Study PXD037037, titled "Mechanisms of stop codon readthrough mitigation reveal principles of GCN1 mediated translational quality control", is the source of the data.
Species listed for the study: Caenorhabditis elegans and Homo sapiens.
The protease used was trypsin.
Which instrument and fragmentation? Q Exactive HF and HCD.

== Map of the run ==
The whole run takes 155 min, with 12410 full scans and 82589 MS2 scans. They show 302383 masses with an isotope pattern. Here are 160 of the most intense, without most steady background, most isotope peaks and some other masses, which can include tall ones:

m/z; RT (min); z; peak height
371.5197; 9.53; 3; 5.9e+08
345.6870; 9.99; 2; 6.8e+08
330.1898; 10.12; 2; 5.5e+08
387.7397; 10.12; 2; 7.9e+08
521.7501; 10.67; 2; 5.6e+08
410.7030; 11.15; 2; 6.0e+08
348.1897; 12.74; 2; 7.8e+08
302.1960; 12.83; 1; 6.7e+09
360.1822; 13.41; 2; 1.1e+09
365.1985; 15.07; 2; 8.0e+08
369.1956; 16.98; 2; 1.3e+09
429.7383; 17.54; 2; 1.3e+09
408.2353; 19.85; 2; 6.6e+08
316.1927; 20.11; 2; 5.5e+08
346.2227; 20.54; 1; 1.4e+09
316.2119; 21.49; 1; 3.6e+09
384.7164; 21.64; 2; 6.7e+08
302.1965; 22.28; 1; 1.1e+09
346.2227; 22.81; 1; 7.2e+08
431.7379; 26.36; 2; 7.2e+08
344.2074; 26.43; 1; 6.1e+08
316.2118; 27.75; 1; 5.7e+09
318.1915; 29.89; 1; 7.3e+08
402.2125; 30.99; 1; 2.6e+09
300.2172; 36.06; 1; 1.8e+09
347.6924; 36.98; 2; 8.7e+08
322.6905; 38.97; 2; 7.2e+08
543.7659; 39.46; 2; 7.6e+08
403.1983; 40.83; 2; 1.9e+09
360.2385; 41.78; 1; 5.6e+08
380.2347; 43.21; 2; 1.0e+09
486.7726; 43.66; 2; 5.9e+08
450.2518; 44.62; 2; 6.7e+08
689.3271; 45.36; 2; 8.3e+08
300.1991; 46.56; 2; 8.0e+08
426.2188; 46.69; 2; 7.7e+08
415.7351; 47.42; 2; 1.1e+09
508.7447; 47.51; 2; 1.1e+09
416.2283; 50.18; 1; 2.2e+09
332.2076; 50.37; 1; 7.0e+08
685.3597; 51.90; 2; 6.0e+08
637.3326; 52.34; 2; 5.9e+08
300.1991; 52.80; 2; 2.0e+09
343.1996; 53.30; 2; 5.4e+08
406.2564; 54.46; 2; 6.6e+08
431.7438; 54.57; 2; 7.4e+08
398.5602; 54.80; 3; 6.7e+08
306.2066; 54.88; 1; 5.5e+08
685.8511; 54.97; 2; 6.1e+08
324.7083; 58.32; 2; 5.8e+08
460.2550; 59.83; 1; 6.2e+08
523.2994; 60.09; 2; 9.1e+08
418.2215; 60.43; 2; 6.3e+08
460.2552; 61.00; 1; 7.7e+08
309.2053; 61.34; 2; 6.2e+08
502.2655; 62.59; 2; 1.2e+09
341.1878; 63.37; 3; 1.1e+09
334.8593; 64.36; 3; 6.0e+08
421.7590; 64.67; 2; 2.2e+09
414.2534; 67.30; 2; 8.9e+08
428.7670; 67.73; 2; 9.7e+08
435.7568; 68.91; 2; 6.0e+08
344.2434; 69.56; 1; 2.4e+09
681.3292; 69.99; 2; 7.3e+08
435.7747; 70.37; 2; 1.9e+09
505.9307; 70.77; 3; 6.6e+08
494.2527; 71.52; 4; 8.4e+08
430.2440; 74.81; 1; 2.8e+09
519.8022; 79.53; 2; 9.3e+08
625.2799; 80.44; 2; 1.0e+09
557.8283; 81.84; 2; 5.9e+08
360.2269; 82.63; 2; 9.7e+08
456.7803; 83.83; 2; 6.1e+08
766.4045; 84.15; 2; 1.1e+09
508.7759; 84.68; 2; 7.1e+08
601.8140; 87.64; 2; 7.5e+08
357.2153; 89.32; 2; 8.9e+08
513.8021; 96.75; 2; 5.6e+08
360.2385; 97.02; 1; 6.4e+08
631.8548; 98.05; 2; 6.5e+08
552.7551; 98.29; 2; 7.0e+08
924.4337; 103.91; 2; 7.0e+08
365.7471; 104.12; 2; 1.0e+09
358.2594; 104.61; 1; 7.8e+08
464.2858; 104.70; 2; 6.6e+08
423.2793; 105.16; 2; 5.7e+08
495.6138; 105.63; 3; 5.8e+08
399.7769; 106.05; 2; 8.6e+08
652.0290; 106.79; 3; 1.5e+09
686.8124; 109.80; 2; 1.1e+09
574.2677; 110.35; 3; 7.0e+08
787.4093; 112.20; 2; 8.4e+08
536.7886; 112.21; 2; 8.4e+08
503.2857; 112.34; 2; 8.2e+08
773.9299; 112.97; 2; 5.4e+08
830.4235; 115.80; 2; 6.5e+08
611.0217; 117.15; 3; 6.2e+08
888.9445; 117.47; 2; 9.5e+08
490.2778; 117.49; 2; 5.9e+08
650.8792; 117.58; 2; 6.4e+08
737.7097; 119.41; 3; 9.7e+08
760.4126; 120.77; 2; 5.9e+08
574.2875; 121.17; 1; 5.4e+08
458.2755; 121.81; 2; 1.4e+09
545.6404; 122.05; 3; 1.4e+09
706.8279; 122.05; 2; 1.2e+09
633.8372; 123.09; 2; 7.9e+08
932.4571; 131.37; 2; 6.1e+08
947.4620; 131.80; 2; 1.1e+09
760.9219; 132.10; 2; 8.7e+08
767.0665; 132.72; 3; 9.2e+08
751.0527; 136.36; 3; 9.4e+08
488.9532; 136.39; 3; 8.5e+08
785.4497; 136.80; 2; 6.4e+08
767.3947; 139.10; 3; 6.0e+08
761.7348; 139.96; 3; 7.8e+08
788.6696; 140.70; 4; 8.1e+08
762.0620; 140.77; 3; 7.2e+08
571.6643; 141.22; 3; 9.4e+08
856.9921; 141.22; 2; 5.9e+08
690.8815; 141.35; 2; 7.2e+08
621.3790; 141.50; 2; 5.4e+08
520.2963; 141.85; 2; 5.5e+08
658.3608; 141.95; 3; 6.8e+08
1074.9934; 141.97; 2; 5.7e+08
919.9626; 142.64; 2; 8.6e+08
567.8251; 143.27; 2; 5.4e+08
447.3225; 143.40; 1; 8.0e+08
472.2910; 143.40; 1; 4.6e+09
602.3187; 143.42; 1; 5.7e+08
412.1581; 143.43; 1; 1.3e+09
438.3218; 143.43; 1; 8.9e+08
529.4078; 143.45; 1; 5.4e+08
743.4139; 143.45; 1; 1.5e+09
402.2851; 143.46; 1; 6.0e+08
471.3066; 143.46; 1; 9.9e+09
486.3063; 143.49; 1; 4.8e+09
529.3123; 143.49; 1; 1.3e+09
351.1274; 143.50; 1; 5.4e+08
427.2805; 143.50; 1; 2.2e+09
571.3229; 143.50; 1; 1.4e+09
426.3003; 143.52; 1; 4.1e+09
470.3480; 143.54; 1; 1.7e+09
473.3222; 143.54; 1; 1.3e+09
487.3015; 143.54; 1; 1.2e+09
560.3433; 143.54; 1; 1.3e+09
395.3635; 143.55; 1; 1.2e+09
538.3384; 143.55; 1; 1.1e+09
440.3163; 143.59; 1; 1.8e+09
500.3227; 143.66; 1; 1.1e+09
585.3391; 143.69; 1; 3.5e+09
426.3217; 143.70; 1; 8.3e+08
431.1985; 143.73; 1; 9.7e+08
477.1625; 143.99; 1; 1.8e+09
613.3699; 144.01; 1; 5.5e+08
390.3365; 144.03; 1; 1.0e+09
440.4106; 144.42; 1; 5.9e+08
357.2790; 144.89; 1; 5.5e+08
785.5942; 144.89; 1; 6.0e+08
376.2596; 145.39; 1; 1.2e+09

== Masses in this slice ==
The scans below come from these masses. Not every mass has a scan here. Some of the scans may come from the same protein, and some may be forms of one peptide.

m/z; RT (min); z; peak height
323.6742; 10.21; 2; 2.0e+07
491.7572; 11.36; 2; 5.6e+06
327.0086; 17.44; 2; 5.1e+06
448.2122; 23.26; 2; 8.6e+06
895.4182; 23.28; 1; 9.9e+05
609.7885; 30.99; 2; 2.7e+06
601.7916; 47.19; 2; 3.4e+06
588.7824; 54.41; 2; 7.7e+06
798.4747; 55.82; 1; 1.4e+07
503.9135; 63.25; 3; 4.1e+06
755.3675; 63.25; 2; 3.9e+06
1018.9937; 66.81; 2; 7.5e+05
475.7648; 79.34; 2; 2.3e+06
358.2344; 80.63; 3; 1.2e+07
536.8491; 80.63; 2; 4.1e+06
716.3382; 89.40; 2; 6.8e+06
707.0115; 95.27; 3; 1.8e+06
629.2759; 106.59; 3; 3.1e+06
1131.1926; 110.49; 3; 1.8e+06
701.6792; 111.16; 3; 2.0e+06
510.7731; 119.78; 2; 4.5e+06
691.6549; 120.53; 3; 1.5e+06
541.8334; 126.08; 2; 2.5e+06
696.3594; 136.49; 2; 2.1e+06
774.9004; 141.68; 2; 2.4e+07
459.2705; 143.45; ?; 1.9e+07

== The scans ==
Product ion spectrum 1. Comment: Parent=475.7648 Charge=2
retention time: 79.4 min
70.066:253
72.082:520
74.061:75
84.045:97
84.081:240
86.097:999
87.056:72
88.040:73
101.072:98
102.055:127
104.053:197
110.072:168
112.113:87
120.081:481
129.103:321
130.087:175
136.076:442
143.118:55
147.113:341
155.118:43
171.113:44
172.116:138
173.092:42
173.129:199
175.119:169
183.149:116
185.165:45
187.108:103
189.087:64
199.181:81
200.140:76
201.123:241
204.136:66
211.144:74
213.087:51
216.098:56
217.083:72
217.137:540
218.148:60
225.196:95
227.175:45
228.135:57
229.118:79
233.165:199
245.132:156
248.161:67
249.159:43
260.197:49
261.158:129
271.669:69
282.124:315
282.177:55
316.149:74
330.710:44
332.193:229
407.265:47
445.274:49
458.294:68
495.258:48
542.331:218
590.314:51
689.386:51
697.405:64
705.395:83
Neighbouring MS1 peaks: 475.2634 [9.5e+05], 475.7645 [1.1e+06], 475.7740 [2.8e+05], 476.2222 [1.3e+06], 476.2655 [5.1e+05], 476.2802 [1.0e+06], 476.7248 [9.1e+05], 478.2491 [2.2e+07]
Peptide call: MLYPIAGGK with an M+1 precursor 99%
Fragment matches:
ion	m/z
y1	147.113
y2	204.136
y3	261.158
y4	332.193
y5	445.274
y6	542.331
y6(2+)	271.669
y7	705.395
b2	245.132
y1-H2O	129.103
y1-NH3	130.087
y2-NH3	187.108
a2	217.137
internal PI-CO	183.149
internal PI	211.144
Imm-P	70.066
Imm-K-NH3	84.081
Imm-L/I	86.097
Imm-M	104.053
Imm-Y	136.076

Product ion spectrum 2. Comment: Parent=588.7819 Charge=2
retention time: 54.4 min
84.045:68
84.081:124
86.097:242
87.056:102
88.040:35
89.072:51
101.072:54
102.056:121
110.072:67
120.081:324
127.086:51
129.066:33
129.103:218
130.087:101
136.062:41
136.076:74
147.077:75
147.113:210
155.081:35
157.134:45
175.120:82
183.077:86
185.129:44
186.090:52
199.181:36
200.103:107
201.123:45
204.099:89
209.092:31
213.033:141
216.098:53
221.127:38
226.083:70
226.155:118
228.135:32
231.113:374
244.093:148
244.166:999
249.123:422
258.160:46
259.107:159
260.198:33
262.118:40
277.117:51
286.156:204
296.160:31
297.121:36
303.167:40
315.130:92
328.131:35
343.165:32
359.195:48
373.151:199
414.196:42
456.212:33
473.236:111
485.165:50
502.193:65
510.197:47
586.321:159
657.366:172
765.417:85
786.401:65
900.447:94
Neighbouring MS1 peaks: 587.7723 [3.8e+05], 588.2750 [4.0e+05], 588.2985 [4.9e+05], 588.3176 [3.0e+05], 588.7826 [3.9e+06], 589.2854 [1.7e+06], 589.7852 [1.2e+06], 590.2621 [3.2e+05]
Peptide call: EFNEALNDPK 99%
Fragment matches:
ion	m/z
y1	147.113
y2	244.166
y3	359.195
y4	473.236
y5	586.321
y6	657.366
y7	786.401
y8	900.447
b2	277.117
y1-H2O	129.103
y1-NH3	130.087
y2-H2O	226.155
y4-NH3	456.212
b2-H2O	259.107
b3-H2O	373.151
b4-H2O	502.193
a1	102.056
a2	249.123
internal AL-CO	157.134
internal AL	185.129
internal NE-CO	216.098
internal NE-H2O	226.083
internal LN	228.135
internal NE	244.093
internal FN	262.118
internal NEA-H2O	297.121
internal NEA	315.130
internal LND	343.165
Imm-E-H2O	84.045
Imm-K-NH3	84.081
Imm-L/I	86.097
Imm-N	87.056
Imm-D	88.040
Imm-F	120.081

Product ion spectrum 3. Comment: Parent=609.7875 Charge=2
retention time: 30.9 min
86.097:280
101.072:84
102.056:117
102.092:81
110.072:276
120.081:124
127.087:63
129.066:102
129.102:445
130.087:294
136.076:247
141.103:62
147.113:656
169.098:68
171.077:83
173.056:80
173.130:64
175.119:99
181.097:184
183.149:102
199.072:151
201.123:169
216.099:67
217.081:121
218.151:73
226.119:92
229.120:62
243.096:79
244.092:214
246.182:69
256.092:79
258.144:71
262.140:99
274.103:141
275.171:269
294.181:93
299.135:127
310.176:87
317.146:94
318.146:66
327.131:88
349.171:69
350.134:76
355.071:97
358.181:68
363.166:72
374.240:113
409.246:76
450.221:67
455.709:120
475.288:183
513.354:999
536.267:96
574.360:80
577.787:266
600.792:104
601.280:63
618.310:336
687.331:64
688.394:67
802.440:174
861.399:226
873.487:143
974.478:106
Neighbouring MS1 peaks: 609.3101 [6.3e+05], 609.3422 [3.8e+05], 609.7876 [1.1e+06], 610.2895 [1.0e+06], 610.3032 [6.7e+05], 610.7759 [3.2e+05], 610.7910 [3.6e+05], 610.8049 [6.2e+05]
Peptide call: M[+15.9949]PINEPATSDK 99%
Fragment matches:
ion	m/z
y1	147.113
y2	262.140
y3	349.171
y4	450.221
y6	618.310
y8	861.399
y9	974.478
y10(2+)	536.267
b3	358.181
y1-H2O	129.102
y1-NH3	130.087
b2-CH4SO	181.097
b3-CH4SO	294.181
prec-CH4SO(2+)	577.787
prec-NH3(2+)	601.280
Imm-L/I	86.097
Imm-E	102.056

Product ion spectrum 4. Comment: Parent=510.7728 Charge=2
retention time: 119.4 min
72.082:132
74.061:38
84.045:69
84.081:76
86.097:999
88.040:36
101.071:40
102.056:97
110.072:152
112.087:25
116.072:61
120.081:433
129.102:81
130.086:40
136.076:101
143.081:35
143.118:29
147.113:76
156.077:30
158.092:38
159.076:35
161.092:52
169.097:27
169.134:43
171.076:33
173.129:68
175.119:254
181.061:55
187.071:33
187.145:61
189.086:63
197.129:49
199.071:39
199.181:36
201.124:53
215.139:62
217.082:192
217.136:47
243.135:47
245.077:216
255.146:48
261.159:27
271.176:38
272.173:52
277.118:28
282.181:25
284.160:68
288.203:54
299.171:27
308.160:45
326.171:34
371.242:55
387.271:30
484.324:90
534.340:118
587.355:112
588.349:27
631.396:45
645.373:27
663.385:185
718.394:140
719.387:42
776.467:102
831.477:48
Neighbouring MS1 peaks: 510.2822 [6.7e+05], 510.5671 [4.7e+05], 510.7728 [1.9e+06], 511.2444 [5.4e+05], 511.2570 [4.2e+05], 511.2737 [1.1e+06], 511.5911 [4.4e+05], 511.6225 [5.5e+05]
Peptide call: DEIEFVLR 99%
Fragment matches:
ion	m/z
y1	175.119
y2	288.203
y3	387.271
y4	534.340
y5	663.385
y6	776.467
b2	245.077
y1-NH3	158.092
y2-NH3	271.176
y5-H2O	645.373
a1	88.040
a2	217.082
internal EI-CO	215.139
internal EI	243.135
internal EF	277.118
Imm-V	72.082
Imm-E-H2O	84.045
Imm-L/I	86.097
Imm-E	102.056
Imm-R-NH3	112.087
Imm-F	120.081

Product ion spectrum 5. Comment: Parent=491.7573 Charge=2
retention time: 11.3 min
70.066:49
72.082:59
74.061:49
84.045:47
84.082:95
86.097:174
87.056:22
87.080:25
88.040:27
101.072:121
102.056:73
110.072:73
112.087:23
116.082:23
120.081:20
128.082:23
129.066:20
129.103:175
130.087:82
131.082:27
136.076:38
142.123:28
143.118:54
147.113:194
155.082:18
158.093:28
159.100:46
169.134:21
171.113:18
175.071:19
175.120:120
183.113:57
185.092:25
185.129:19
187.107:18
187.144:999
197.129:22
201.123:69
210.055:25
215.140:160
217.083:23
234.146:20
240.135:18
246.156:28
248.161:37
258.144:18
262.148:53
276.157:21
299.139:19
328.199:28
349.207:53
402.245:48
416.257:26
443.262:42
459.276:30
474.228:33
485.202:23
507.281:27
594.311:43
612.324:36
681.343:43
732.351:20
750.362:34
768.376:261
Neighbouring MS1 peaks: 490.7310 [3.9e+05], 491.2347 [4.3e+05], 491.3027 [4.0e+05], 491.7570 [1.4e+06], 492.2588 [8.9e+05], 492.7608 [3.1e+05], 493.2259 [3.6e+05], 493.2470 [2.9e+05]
Peptide call: TISSSGTTTK 99%
Fragment matches:
ion	m/z
y1	147.113
y2	248.161
y3	349.207
y5	507.281
y6	594.311
y7	681.343
y8	768.376
b2	215.140
y1-H2O	129.103
y1-NH3	130.087
y8-H2O	750.362
b2-H2O	197.129
a1	74.061
a2	187.144
internal SS	175.071
internal IS-H2O	183.113
internal IS	201.123
Imm-K-NH3	84.082
Imm-L/I	86.097

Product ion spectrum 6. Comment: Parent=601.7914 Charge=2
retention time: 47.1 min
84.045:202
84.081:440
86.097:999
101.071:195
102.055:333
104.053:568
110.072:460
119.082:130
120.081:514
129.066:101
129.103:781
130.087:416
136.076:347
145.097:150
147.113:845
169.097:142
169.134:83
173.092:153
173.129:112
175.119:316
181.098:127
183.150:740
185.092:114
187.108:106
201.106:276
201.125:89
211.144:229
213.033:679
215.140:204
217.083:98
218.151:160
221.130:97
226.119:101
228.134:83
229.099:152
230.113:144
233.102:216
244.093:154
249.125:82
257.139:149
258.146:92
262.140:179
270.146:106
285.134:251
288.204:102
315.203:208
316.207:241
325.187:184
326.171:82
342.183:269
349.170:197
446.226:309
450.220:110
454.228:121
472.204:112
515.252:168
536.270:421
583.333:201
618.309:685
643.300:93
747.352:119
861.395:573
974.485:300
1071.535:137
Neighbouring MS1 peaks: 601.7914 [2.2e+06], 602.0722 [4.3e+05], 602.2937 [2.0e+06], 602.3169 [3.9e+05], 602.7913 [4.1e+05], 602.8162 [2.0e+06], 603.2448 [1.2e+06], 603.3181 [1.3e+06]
Relative to scan 3, this peptide measures about 15.99 Da lighter. Recurring here: that scan's y1, y2, y3, y4, y6, y8, y9 and y10(2+). Moved by the same mass: scan 3's b3 to 342.183.
Peptide call: MPINEPATSDK 99%
Fragment matches:
ion	m/z
y1	147.113
y2	262.140
y3	349.170
y4	450.220
y6	618.309
y7	747.352
y8	861.395
y9	974.485
y10	1071.535
y10(2+)	536.270
b2	229.099
b3	342.183
y1-H2O	129.103
y1-NH3	130.087
a2	201.106
internal PAT	270.146
internal PIN	325.187
internal PINE	454.228
internal PATSD	472.204
Imm-E-H2O	84.045
Imm-K-NH3	84.081
Imm-L/I	86.097
Imm-E	102.055
Imm-M	104.053

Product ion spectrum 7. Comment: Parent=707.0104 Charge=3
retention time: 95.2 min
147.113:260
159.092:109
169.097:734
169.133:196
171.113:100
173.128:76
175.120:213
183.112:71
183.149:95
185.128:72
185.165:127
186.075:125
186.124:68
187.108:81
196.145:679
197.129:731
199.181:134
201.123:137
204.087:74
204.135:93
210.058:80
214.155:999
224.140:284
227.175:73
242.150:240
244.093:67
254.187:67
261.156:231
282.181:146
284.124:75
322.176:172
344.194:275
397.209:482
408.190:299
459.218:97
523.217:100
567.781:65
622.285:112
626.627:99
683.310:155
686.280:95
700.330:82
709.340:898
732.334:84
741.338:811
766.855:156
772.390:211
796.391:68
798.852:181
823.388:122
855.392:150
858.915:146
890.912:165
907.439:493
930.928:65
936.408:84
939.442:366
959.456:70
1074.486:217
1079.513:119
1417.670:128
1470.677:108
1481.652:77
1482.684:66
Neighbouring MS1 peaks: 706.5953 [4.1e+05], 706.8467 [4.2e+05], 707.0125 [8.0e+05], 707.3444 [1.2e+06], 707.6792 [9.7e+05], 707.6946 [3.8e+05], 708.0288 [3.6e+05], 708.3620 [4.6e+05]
Peptide call: QLPAIDPADRQDIYDM[+15.9949]GGK 99%
Fragment matches:
ion	m/z
y1	147.113
y2	204.135
y3	261.156
y4	408.190
y5	523.217
y6	686.280
y13(2+)	741.338
y14(2+)	798.852
y15(2+)	855.392
y16(2+)	890.912
y17(2+)	939.442
y17(3+)	626.627
b2	242.150
y2-H2O	186.124
y2-NH3	187.108
y4-CH4SO	344.194
y5-CH4SO	459.218
y6-CH4SO	622.285
y13-CH4SO	1417.670
y13-CH4SO(2+)	709.340
y13-H2O(2+)	732.334
y14-CH4SO(2+)	766.855
y16-CH4SO(2+)	858.915
y17-CH4SO(2+)	907.439
y17-NH3(2+)	930.928
b2-H2O	224.140
b3-NH3	322.176
a2	214.155
internal LPA	282.181
internal DPA	284.124
internal PAID	397.209
internal PADRQD	683.310

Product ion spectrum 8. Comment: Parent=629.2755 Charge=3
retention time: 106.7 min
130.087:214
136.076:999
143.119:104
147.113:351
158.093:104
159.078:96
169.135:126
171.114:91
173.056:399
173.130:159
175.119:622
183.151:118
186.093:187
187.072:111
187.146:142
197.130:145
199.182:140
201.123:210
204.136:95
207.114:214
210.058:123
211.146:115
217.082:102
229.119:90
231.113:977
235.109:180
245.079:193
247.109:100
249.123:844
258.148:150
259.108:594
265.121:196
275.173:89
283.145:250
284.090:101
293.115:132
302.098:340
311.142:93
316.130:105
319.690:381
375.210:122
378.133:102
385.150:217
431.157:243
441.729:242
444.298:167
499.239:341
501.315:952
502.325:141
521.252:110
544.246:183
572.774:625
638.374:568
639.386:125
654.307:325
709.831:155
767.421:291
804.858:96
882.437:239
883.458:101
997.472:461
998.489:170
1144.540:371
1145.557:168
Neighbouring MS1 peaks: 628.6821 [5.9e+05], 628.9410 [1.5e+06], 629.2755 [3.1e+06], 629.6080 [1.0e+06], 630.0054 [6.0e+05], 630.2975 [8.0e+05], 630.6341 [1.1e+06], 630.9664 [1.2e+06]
Peptide call: EFGDEYFDDEHGGVLR with an M+1 precursor 99%
Fragment matches:
ion	m/z
y1	175.119
y4	444.298
y5	501.315
y6	638.374
y6(2+)	319.690
y7	767.421
y8	882.437
y8(2+)	441.729
y9	997.472
y9(2+)	499.239
y10	1144.540
y10(2+)	572.774
y11(2+)	654.307
y14(2+)	804.858
y1-NH3	158.093
y7-H2O(2+)	375.210
b2-H2O	259.108
b3-H2O	316.130
b4-H2O	431.157
a2	249.123
internal GD	173.056
internal DE-CO	217.082
internal DE	245.079
internal EY-CO	265.121
internal YF-CO	283.145
internal GDE-H2O	284.090
internal EY	293.115
internal GDE	302.098
internal YF	311.142
internal FDD	378.133
Imm-Y	136.076

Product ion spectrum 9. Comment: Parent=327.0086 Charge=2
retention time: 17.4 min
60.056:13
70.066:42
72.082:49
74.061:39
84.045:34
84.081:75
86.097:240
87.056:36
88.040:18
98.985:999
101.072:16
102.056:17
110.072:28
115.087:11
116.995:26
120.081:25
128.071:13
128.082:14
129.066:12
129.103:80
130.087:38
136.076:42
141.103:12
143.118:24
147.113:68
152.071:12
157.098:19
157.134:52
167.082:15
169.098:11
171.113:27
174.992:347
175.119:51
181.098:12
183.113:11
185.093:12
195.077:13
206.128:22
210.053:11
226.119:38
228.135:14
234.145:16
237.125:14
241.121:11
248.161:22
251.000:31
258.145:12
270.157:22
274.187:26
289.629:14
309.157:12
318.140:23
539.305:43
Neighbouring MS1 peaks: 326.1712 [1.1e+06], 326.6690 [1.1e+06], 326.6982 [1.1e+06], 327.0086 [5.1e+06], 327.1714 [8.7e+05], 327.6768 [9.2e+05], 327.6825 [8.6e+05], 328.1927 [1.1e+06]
Peptide call: no reliable match

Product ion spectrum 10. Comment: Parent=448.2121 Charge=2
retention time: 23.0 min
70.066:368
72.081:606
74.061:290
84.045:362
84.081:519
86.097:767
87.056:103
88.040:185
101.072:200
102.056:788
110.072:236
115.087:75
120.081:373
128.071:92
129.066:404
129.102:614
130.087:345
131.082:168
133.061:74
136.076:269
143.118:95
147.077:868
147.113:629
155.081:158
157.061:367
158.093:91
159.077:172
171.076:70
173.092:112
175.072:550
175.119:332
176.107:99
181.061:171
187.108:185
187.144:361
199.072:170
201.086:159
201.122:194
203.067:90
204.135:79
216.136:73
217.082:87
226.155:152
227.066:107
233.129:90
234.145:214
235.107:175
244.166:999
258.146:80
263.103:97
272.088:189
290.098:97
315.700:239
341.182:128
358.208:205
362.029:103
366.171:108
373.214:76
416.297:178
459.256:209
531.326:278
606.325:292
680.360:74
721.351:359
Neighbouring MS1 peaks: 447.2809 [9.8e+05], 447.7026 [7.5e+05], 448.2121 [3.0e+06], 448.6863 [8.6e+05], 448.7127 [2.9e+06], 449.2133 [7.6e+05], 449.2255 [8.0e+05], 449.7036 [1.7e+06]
Peptide call: SSDFTNPK 99%
Fragment matches:
ion	m/z
y1	147.113
y2	244.166
y3	358.208
y4	459.256
y5	606.325
y6	721.351
b2	175.072
b3	290.098
y1-H2O	129.102
y1-NH3	130.087
y2-H2O	226.155
y3-NH3	341.182
b2-H2O	157.061
b3-H2O	272.088
a2	147.077
Imm-P	70.066
Imm-T	74.061
Imm-K-NH3	84.081
Imm-N	87.056
Imm-D	88.040
Imm-F	120.081

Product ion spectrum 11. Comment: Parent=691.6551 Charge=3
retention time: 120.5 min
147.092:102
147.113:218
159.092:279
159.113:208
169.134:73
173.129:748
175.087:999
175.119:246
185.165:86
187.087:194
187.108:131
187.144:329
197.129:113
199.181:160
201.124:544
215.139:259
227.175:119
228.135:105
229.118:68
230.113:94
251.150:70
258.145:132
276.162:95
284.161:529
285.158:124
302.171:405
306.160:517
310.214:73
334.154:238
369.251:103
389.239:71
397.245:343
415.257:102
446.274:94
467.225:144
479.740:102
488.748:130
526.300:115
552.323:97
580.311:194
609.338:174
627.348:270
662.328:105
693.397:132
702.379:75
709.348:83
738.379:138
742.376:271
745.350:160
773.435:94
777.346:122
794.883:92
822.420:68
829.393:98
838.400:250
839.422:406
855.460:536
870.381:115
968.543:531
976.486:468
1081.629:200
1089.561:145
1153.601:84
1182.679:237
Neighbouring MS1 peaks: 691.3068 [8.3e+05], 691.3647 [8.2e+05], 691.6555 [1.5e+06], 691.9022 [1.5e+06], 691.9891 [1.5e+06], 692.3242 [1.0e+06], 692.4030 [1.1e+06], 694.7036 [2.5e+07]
Peptide call: FWSVDDSM[+15.9949]IHTEYSALR 99%
Fragment matches:
ion	m/z
y1	175.119
y4	446.274
y5	609.338
y6	738.379
y7	839.422
y8	976.486
y8(2+)	488.748
y9	1089.561
y11(2+)	662.328
y13(2+)	777.346
b2	334.154
y8-H2O(2+)	479.740
y13-CH4SO(2+)	745.350
a2	306.160
Imm-W	159.092

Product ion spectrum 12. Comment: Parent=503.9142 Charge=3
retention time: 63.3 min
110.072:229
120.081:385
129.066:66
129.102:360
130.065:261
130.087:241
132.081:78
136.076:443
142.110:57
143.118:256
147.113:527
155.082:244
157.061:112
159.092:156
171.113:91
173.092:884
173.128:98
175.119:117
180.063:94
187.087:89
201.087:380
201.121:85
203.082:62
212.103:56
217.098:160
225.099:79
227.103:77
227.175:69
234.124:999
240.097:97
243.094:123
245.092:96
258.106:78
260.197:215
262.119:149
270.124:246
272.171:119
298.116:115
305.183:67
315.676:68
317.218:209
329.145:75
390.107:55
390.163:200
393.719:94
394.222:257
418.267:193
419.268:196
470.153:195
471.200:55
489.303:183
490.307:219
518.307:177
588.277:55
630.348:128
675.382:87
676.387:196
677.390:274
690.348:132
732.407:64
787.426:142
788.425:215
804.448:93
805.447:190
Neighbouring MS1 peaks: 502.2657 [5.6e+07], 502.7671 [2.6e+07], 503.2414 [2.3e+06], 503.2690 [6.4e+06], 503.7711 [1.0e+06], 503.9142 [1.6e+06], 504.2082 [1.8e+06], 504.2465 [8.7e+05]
Peptide call: HSYTVYEPEVSAK 90%
Fragment matches:
ion	m/z
y1	147.113
y3	305.183
y6	630.348
y6(2+)	315.676
b2	225.099
b5	588.277
y1-H2O	129.102
y1-NH3	130.087
y2-NH3	201.121
b4-H2O	471.200
Imm-H	110.072
Imm-Y	136.076

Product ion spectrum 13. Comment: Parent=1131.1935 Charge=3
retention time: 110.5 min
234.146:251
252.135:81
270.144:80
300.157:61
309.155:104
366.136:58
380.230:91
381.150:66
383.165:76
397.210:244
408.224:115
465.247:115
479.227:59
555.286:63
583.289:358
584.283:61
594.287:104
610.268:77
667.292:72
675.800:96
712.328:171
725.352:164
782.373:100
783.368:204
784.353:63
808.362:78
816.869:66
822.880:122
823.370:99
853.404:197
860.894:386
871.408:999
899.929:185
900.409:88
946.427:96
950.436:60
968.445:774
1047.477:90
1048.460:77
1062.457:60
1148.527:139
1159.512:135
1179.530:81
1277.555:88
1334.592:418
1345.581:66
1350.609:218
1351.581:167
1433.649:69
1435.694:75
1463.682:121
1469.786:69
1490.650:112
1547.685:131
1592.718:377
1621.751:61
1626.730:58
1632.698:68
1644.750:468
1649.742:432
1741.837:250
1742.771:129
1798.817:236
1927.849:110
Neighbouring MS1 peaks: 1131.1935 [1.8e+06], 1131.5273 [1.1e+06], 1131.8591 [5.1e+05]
Peptide call: VTSASAAHGADPNGNIEGPPGGVGETTYAEWYSK with an M+1 precursor 99%
Fragment matches:
ion	m/z
y2	234.146
y3	397.210
y4	583.289
y5	712.328
y6	783.368
y7	946.427
y8	1047.477
y9	1148.527
y10	1277.555
y11	1334.592
y12	1433.649
y14	1547.685
y15	1644.750
y15(2+)	822.880
y16	1741.837
y16(2+)	871.408
y17	1798.817
y17(2+)	899.929
y18	1927.849
b8	725.352
b9	782.373
b10	853.404
b11	968.445
b13	1179.530
b15	1350.609
b15(2+)	675.800
b16	1463.682
b17	1592.718
b18	1649.742
y15-H2O	1626.730
b3-H2O	270.144
b11-H2O	950.436
b14-NH3(2+)	610.268
b15-NH3(2+)	667.292
b18-NH3	1632.698
b18-NH3(2+)	816.869
a16	1435.694
a18	1621.751
internal GPP	252.135
internal IEG	300.157
internal GPPG	309.155
internal HGAD	381.150
internal PNGN	383.165
internal PPGGV	408.224
internal PPGGVG	465.247

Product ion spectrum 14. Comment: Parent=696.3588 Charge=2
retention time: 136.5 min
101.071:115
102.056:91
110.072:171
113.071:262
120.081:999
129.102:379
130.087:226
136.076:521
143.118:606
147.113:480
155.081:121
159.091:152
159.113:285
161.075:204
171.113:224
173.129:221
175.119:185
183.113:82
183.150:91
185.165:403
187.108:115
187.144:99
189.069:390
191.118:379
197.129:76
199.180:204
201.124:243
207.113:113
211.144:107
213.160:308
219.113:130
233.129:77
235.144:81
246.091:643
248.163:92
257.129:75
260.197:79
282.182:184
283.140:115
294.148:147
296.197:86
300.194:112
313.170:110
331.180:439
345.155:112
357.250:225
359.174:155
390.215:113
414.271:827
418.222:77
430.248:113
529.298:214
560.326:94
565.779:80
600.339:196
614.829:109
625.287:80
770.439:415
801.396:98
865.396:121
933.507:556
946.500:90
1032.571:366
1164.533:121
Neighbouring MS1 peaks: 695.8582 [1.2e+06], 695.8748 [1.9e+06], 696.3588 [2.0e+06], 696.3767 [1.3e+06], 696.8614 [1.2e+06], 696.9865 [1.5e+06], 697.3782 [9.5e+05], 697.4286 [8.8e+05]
Peptide call: YPGQSWIAVGWK 90%
Fragment matches:
ion	m/z
y1	147.113
y3	390.215
y5	560.326
y7(2+)	430.248
y11(2+)	614.829
y1-H2O	129.102
y1-NH3	130.087
a2	233.129
Imm-Q	101.071
Imm-Y	136.076
Imm-W	159.091
Apparently also in the isolation window: GMGIVYGLADGPLK/2 at m/z 695.88, with b2 189.069, b3 246.091, y2 260.197, y3 357.250, b4 359.174, y4 414.271, y5 529.298, y6 600.339, y8 770.439, y9 933.507, y10 1032.571

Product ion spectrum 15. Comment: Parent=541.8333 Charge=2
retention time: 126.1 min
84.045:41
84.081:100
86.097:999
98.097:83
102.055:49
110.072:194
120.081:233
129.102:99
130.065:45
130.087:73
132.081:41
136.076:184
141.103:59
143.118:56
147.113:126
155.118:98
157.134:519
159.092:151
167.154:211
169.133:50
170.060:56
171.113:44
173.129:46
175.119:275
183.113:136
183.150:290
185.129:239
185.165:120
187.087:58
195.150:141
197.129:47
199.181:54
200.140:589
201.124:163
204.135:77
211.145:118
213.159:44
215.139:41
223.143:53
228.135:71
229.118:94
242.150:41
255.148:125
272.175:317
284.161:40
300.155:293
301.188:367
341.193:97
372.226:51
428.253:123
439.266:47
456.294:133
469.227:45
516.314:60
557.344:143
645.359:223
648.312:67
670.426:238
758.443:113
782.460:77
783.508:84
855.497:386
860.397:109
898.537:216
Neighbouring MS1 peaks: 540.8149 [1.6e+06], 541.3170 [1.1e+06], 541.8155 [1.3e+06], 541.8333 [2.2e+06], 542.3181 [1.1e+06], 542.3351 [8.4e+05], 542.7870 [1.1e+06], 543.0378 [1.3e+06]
Peptide call: AIDILTPALR 99%
Fragment matches:
ion	m/z
y1	175.119
y4	456.294
y5	557.344
y6	670.426
y7	783.508
y8	898.537
b2	185.129
b3	300.155
y4-NH3	439.266
a2	157.134
Imm-L/I	86.097

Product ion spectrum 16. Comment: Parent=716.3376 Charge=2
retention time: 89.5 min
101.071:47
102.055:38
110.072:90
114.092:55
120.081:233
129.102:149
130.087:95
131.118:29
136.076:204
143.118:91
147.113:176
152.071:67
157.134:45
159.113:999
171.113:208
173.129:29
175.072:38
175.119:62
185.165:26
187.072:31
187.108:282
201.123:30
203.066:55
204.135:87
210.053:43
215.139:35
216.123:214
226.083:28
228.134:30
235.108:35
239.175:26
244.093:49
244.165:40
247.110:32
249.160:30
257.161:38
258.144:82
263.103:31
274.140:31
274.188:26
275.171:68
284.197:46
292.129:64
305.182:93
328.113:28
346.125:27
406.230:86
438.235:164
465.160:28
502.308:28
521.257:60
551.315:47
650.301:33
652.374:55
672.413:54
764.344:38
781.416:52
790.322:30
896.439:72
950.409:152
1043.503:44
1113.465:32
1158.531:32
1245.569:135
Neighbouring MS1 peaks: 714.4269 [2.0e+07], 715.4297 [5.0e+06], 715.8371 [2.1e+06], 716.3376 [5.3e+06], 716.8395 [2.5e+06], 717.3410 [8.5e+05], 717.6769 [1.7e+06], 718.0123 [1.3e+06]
Peptide call: SVSDFDETLYQK 99%
Fragment matches:
ion	m/z
y1	147.113
y2	275.171
y3	438.235
y4	551.315
y6	781.416
y7	896.439
y8	1043.503
y9	1158.531
y10	1245.569
b2	187.108
b3	274.140
y1-H2O	129.102
y1-NH3	130.087
y2-H2O	257.161
y2-NH3	258.144
a2	159.113
internal SD-CO	175.072
internal SD	203.066
internal TL	215.139
internal DF-CO	235.108
internal DF	263.103
internal YQ	292.129
internal DET-H2O	328.113
internal DET	346.125
internal SDFD	465.160
Imm-Q	101.071
Imm-E	102.055
Imm-F	120.081
Imm-Y	136.076

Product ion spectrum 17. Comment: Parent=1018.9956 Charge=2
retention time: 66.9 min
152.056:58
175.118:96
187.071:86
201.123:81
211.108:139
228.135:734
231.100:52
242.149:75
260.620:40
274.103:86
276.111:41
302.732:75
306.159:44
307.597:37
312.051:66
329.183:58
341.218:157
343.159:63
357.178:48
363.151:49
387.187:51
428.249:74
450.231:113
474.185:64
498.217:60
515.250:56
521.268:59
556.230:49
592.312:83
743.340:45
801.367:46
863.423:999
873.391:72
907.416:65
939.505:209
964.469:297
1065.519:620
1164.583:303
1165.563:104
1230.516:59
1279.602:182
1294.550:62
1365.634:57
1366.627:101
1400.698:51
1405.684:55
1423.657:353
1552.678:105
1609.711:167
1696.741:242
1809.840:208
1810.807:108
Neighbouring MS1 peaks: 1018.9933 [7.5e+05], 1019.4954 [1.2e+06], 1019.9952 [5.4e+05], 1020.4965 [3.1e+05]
Peptide call: VQLSGEGSDVTTPSSAASTSR 99%
Fragment matches:
ion	m/z
y1	175.118
y4	450.231
y5	521.268
y6	592.312
y9	863.423
y10	964.469
y11	1065.519
y12	1164.583
y13	1279.602
y14	1366.627
y15	1423.657
y16	1552.678
y17	1609.711
y18	1696.741
y19	1809.840
b2	228.135
b3	341.218
b4	428.249
b9	873.391
b2-NH3	211.108
internal GE	187.071
internal LS	201.123
internal QL	242.149
internal SGE	274.103
internal QLS	329.183
internal PSSA	343.159
internal LSGE	387.187

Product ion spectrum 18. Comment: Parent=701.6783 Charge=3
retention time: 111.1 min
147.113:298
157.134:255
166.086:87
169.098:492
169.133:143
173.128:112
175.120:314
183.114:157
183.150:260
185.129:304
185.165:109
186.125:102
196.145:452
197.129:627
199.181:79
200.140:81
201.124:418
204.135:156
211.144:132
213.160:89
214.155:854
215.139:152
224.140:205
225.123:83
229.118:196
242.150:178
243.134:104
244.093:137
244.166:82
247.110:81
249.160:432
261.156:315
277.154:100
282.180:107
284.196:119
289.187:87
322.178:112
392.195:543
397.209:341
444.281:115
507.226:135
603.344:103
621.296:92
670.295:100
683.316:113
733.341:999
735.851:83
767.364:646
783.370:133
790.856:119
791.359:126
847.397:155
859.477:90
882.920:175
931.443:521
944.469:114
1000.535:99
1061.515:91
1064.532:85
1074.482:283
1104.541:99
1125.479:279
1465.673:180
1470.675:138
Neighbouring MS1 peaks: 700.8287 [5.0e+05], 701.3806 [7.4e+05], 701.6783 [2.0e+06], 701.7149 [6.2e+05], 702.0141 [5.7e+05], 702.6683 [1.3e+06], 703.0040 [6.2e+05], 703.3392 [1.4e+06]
Against scan 7, the neutral mass is about 16.00 Da lighter. The peaks in common include scan 7's b2, y1, y2 and y3. Moved by the same mass, divided by the ion's charge: that scan's y4 to 392.195, y5 to 507.226, y13(2+) to 733.341, y14(2+) to 790.856, y15(2+) to 847.397.
Peptide call: QLPAIDPADRQDIYDMGGK 99%
Fragment matches:
ion	m/z
y1	147.113
y2	204.135
y3	261.156
y4	392.195
y5	507.226
y7	783.370
y13	1465.673
y13(2+)	733.341
y14(2+)	790.856
y15(2+)	847.397
y16(2+)	882.920
y17(2+)	931.443
y17(3+)	621.296
b2	242.150
y2-H2O	186.125
b2-H2O	224.140
b2-NH3	225.123
b3-NH3	322.178
a2	214.155
internal LPA	282.180
internal PAID	397.209
internal PADRQD	683.316
y14(2+) 13C	791.359

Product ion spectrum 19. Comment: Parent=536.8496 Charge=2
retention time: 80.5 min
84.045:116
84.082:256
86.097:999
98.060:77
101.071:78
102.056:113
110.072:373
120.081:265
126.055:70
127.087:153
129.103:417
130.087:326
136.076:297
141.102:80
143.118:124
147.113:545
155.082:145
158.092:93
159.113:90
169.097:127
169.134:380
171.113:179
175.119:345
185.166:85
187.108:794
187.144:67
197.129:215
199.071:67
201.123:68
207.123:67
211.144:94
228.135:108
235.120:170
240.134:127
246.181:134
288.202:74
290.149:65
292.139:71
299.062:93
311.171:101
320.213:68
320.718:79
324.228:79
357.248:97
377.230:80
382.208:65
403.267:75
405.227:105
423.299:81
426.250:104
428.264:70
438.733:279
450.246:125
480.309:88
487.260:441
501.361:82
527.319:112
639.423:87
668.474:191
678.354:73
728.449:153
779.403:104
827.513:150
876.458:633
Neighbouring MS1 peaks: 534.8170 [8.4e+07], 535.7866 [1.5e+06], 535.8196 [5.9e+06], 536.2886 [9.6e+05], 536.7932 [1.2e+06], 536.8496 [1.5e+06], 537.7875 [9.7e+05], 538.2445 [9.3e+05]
Peptide call: LGPHPLIVVK 99%
Fragment matches:
ion	m/z
y1	147.113
y2	246.181
y6	668.474
y7(2+)	403.267
y9(2+)	480.309
b2	171.113
b4	405.227
b7	728.449
b8	827.513
y1-H2O	129.103
y1-NH3	130.087
a2	143.118
a4	377.230
internal GPH	292.139
internal PLI	324.228
internal PLIV	423.299
Imm-K-NH3	84.082
Imm-L/I	86.097
Imm-H	110.072

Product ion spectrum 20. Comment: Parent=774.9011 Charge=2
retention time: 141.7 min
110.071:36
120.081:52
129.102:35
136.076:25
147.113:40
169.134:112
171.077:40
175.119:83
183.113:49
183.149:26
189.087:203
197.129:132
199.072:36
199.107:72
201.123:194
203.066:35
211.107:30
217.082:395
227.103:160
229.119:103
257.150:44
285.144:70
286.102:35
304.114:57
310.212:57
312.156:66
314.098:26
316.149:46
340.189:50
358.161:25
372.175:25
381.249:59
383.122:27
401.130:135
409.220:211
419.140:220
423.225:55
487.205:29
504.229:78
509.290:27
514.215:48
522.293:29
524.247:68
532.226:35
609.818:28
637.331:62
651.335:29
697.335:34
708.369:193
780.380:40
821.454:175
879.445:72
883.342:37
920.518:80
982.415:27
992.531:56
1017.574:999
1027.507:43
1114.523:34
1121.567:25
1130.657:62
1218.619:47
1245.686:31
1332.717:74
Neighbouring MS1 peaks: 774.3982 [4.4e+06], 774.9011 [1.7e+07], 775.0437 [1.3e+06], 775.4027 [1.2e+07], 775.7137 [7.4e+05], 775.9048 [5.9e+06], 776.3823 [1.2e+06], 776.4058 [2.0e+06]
Peptide call: SESDLPVIAIDSFR 99%
Fragment matches:
ion	m/z
y1	175.119
y3	409.220
y4	524.247
y5	637.331
y6	708.369
y7	821.454
y8	920.518
y9	1017.574
y9(2+)	509.290
y10	1130.657
y11	1245.686
y12	1332.717
b2	217.082
b3	304.114
b4	419.140
b5	532.226
b2-H2O	199.072
b3-H2O	286.102
b4-H2O	401.130
b5-H2O	514.215
a2	189.087
a5	504.229
internal PV-CO	169.134
internal PV	197.129
internal DL-CO	201.123
internal SD	203.066
internal DL	229.119
internal LPV	310.212
internal SDL	316.149
internal PVIA	381.249
Imm-F	120.081

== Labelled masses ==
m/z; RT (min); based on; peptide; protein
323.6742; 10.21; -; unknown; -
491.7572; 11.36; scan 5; TISSSGTTTK; C09F9.2
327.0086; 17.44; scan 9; unknown; -
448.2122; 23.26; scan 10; SSDFTNPK; C09F9.2
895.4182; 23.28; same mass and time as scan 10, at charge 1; SSDFTNPK; C09F9.2
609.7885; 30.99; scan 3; M[+15.9949]PINEPATSDK; hpd-1
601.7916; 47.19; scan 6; MPINEPATSDK; hpd-1
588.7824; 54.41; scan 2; EFNEALNDPK; C09F9.2
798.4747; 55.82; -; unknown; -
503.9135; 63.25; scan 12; HSYTVYEPEVSAK; C09F9.2
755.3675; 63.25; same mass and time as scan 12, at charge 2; HSYTVYEPEVSAK; C09F9.2
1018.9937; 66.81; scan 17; VQLSGEGSDVTTPSSAASTSR; vrk-1
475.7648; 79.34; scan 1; MLYPIAGGK with an M+1 precursor; C09F9.2
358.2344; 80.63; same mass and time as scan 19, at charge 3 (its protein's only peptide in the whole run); LGPHPLIVVK; PHB domain-containing protein (Q22065) (rests on one peptide)
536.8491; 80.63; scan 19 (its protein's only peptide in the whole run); LGPHPLIVVK; PHB domain-containing protein (Q22065) (rests on one peptide)
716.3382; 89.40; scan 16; SVSDFDETLYQK; C09F9.2
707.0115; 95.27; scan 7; QLPAIDPADRQDIYDM[+15.9949]GGK; C09F9.2
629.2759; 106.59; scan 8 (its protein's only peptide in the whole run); EFGDEYFDDEHGGVLR with an M+1 precursor; T05G5.5 (rests on one peptide)
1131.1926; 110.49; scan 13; VTSASAAHGADPNGNIEGPPGGVGETTYAEWYSK with an M+1 precursor; C09F9.2
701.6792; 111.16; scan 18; QLPAIDPADRQDIYDMGGK; C09F9.2
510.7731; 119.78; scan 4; DEIEFVLR; C09F9.2
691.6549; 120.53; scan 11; FWSVDDSM[+15.9949]IHTEYSALR; hpd-1
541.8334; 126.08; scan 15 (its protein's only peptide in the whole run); AIDILTPALR; trr-1 (rests on one peptide)
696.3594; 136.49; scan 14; YPGQSWIAVGWK; C09F9.2
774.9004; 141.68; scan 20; SESDLPVIAIDSFR; erp-44.1
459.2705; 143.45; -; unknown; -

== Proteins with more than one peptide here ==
- Scans 1, 2, 4, 5, 7, 10, 12, 13, 14, 16 and 18: 10 peptides of EGF-like domain-containing protein (C09F9.2, O62055). These scans cover residues 226-237, 252-271, 709-717, 842-860, 905-912, 1311-1320, 1330-1342, 1355-1364 and 1545-1578 of its 1642 residues.
- Scans 3, 6 and 11: 2 peptides of 4-hydroxyphenylpyruvate dioxygenase (hpd-1, Q22633). These scans cover residues 208-224 and 237-247 of its 393 residues.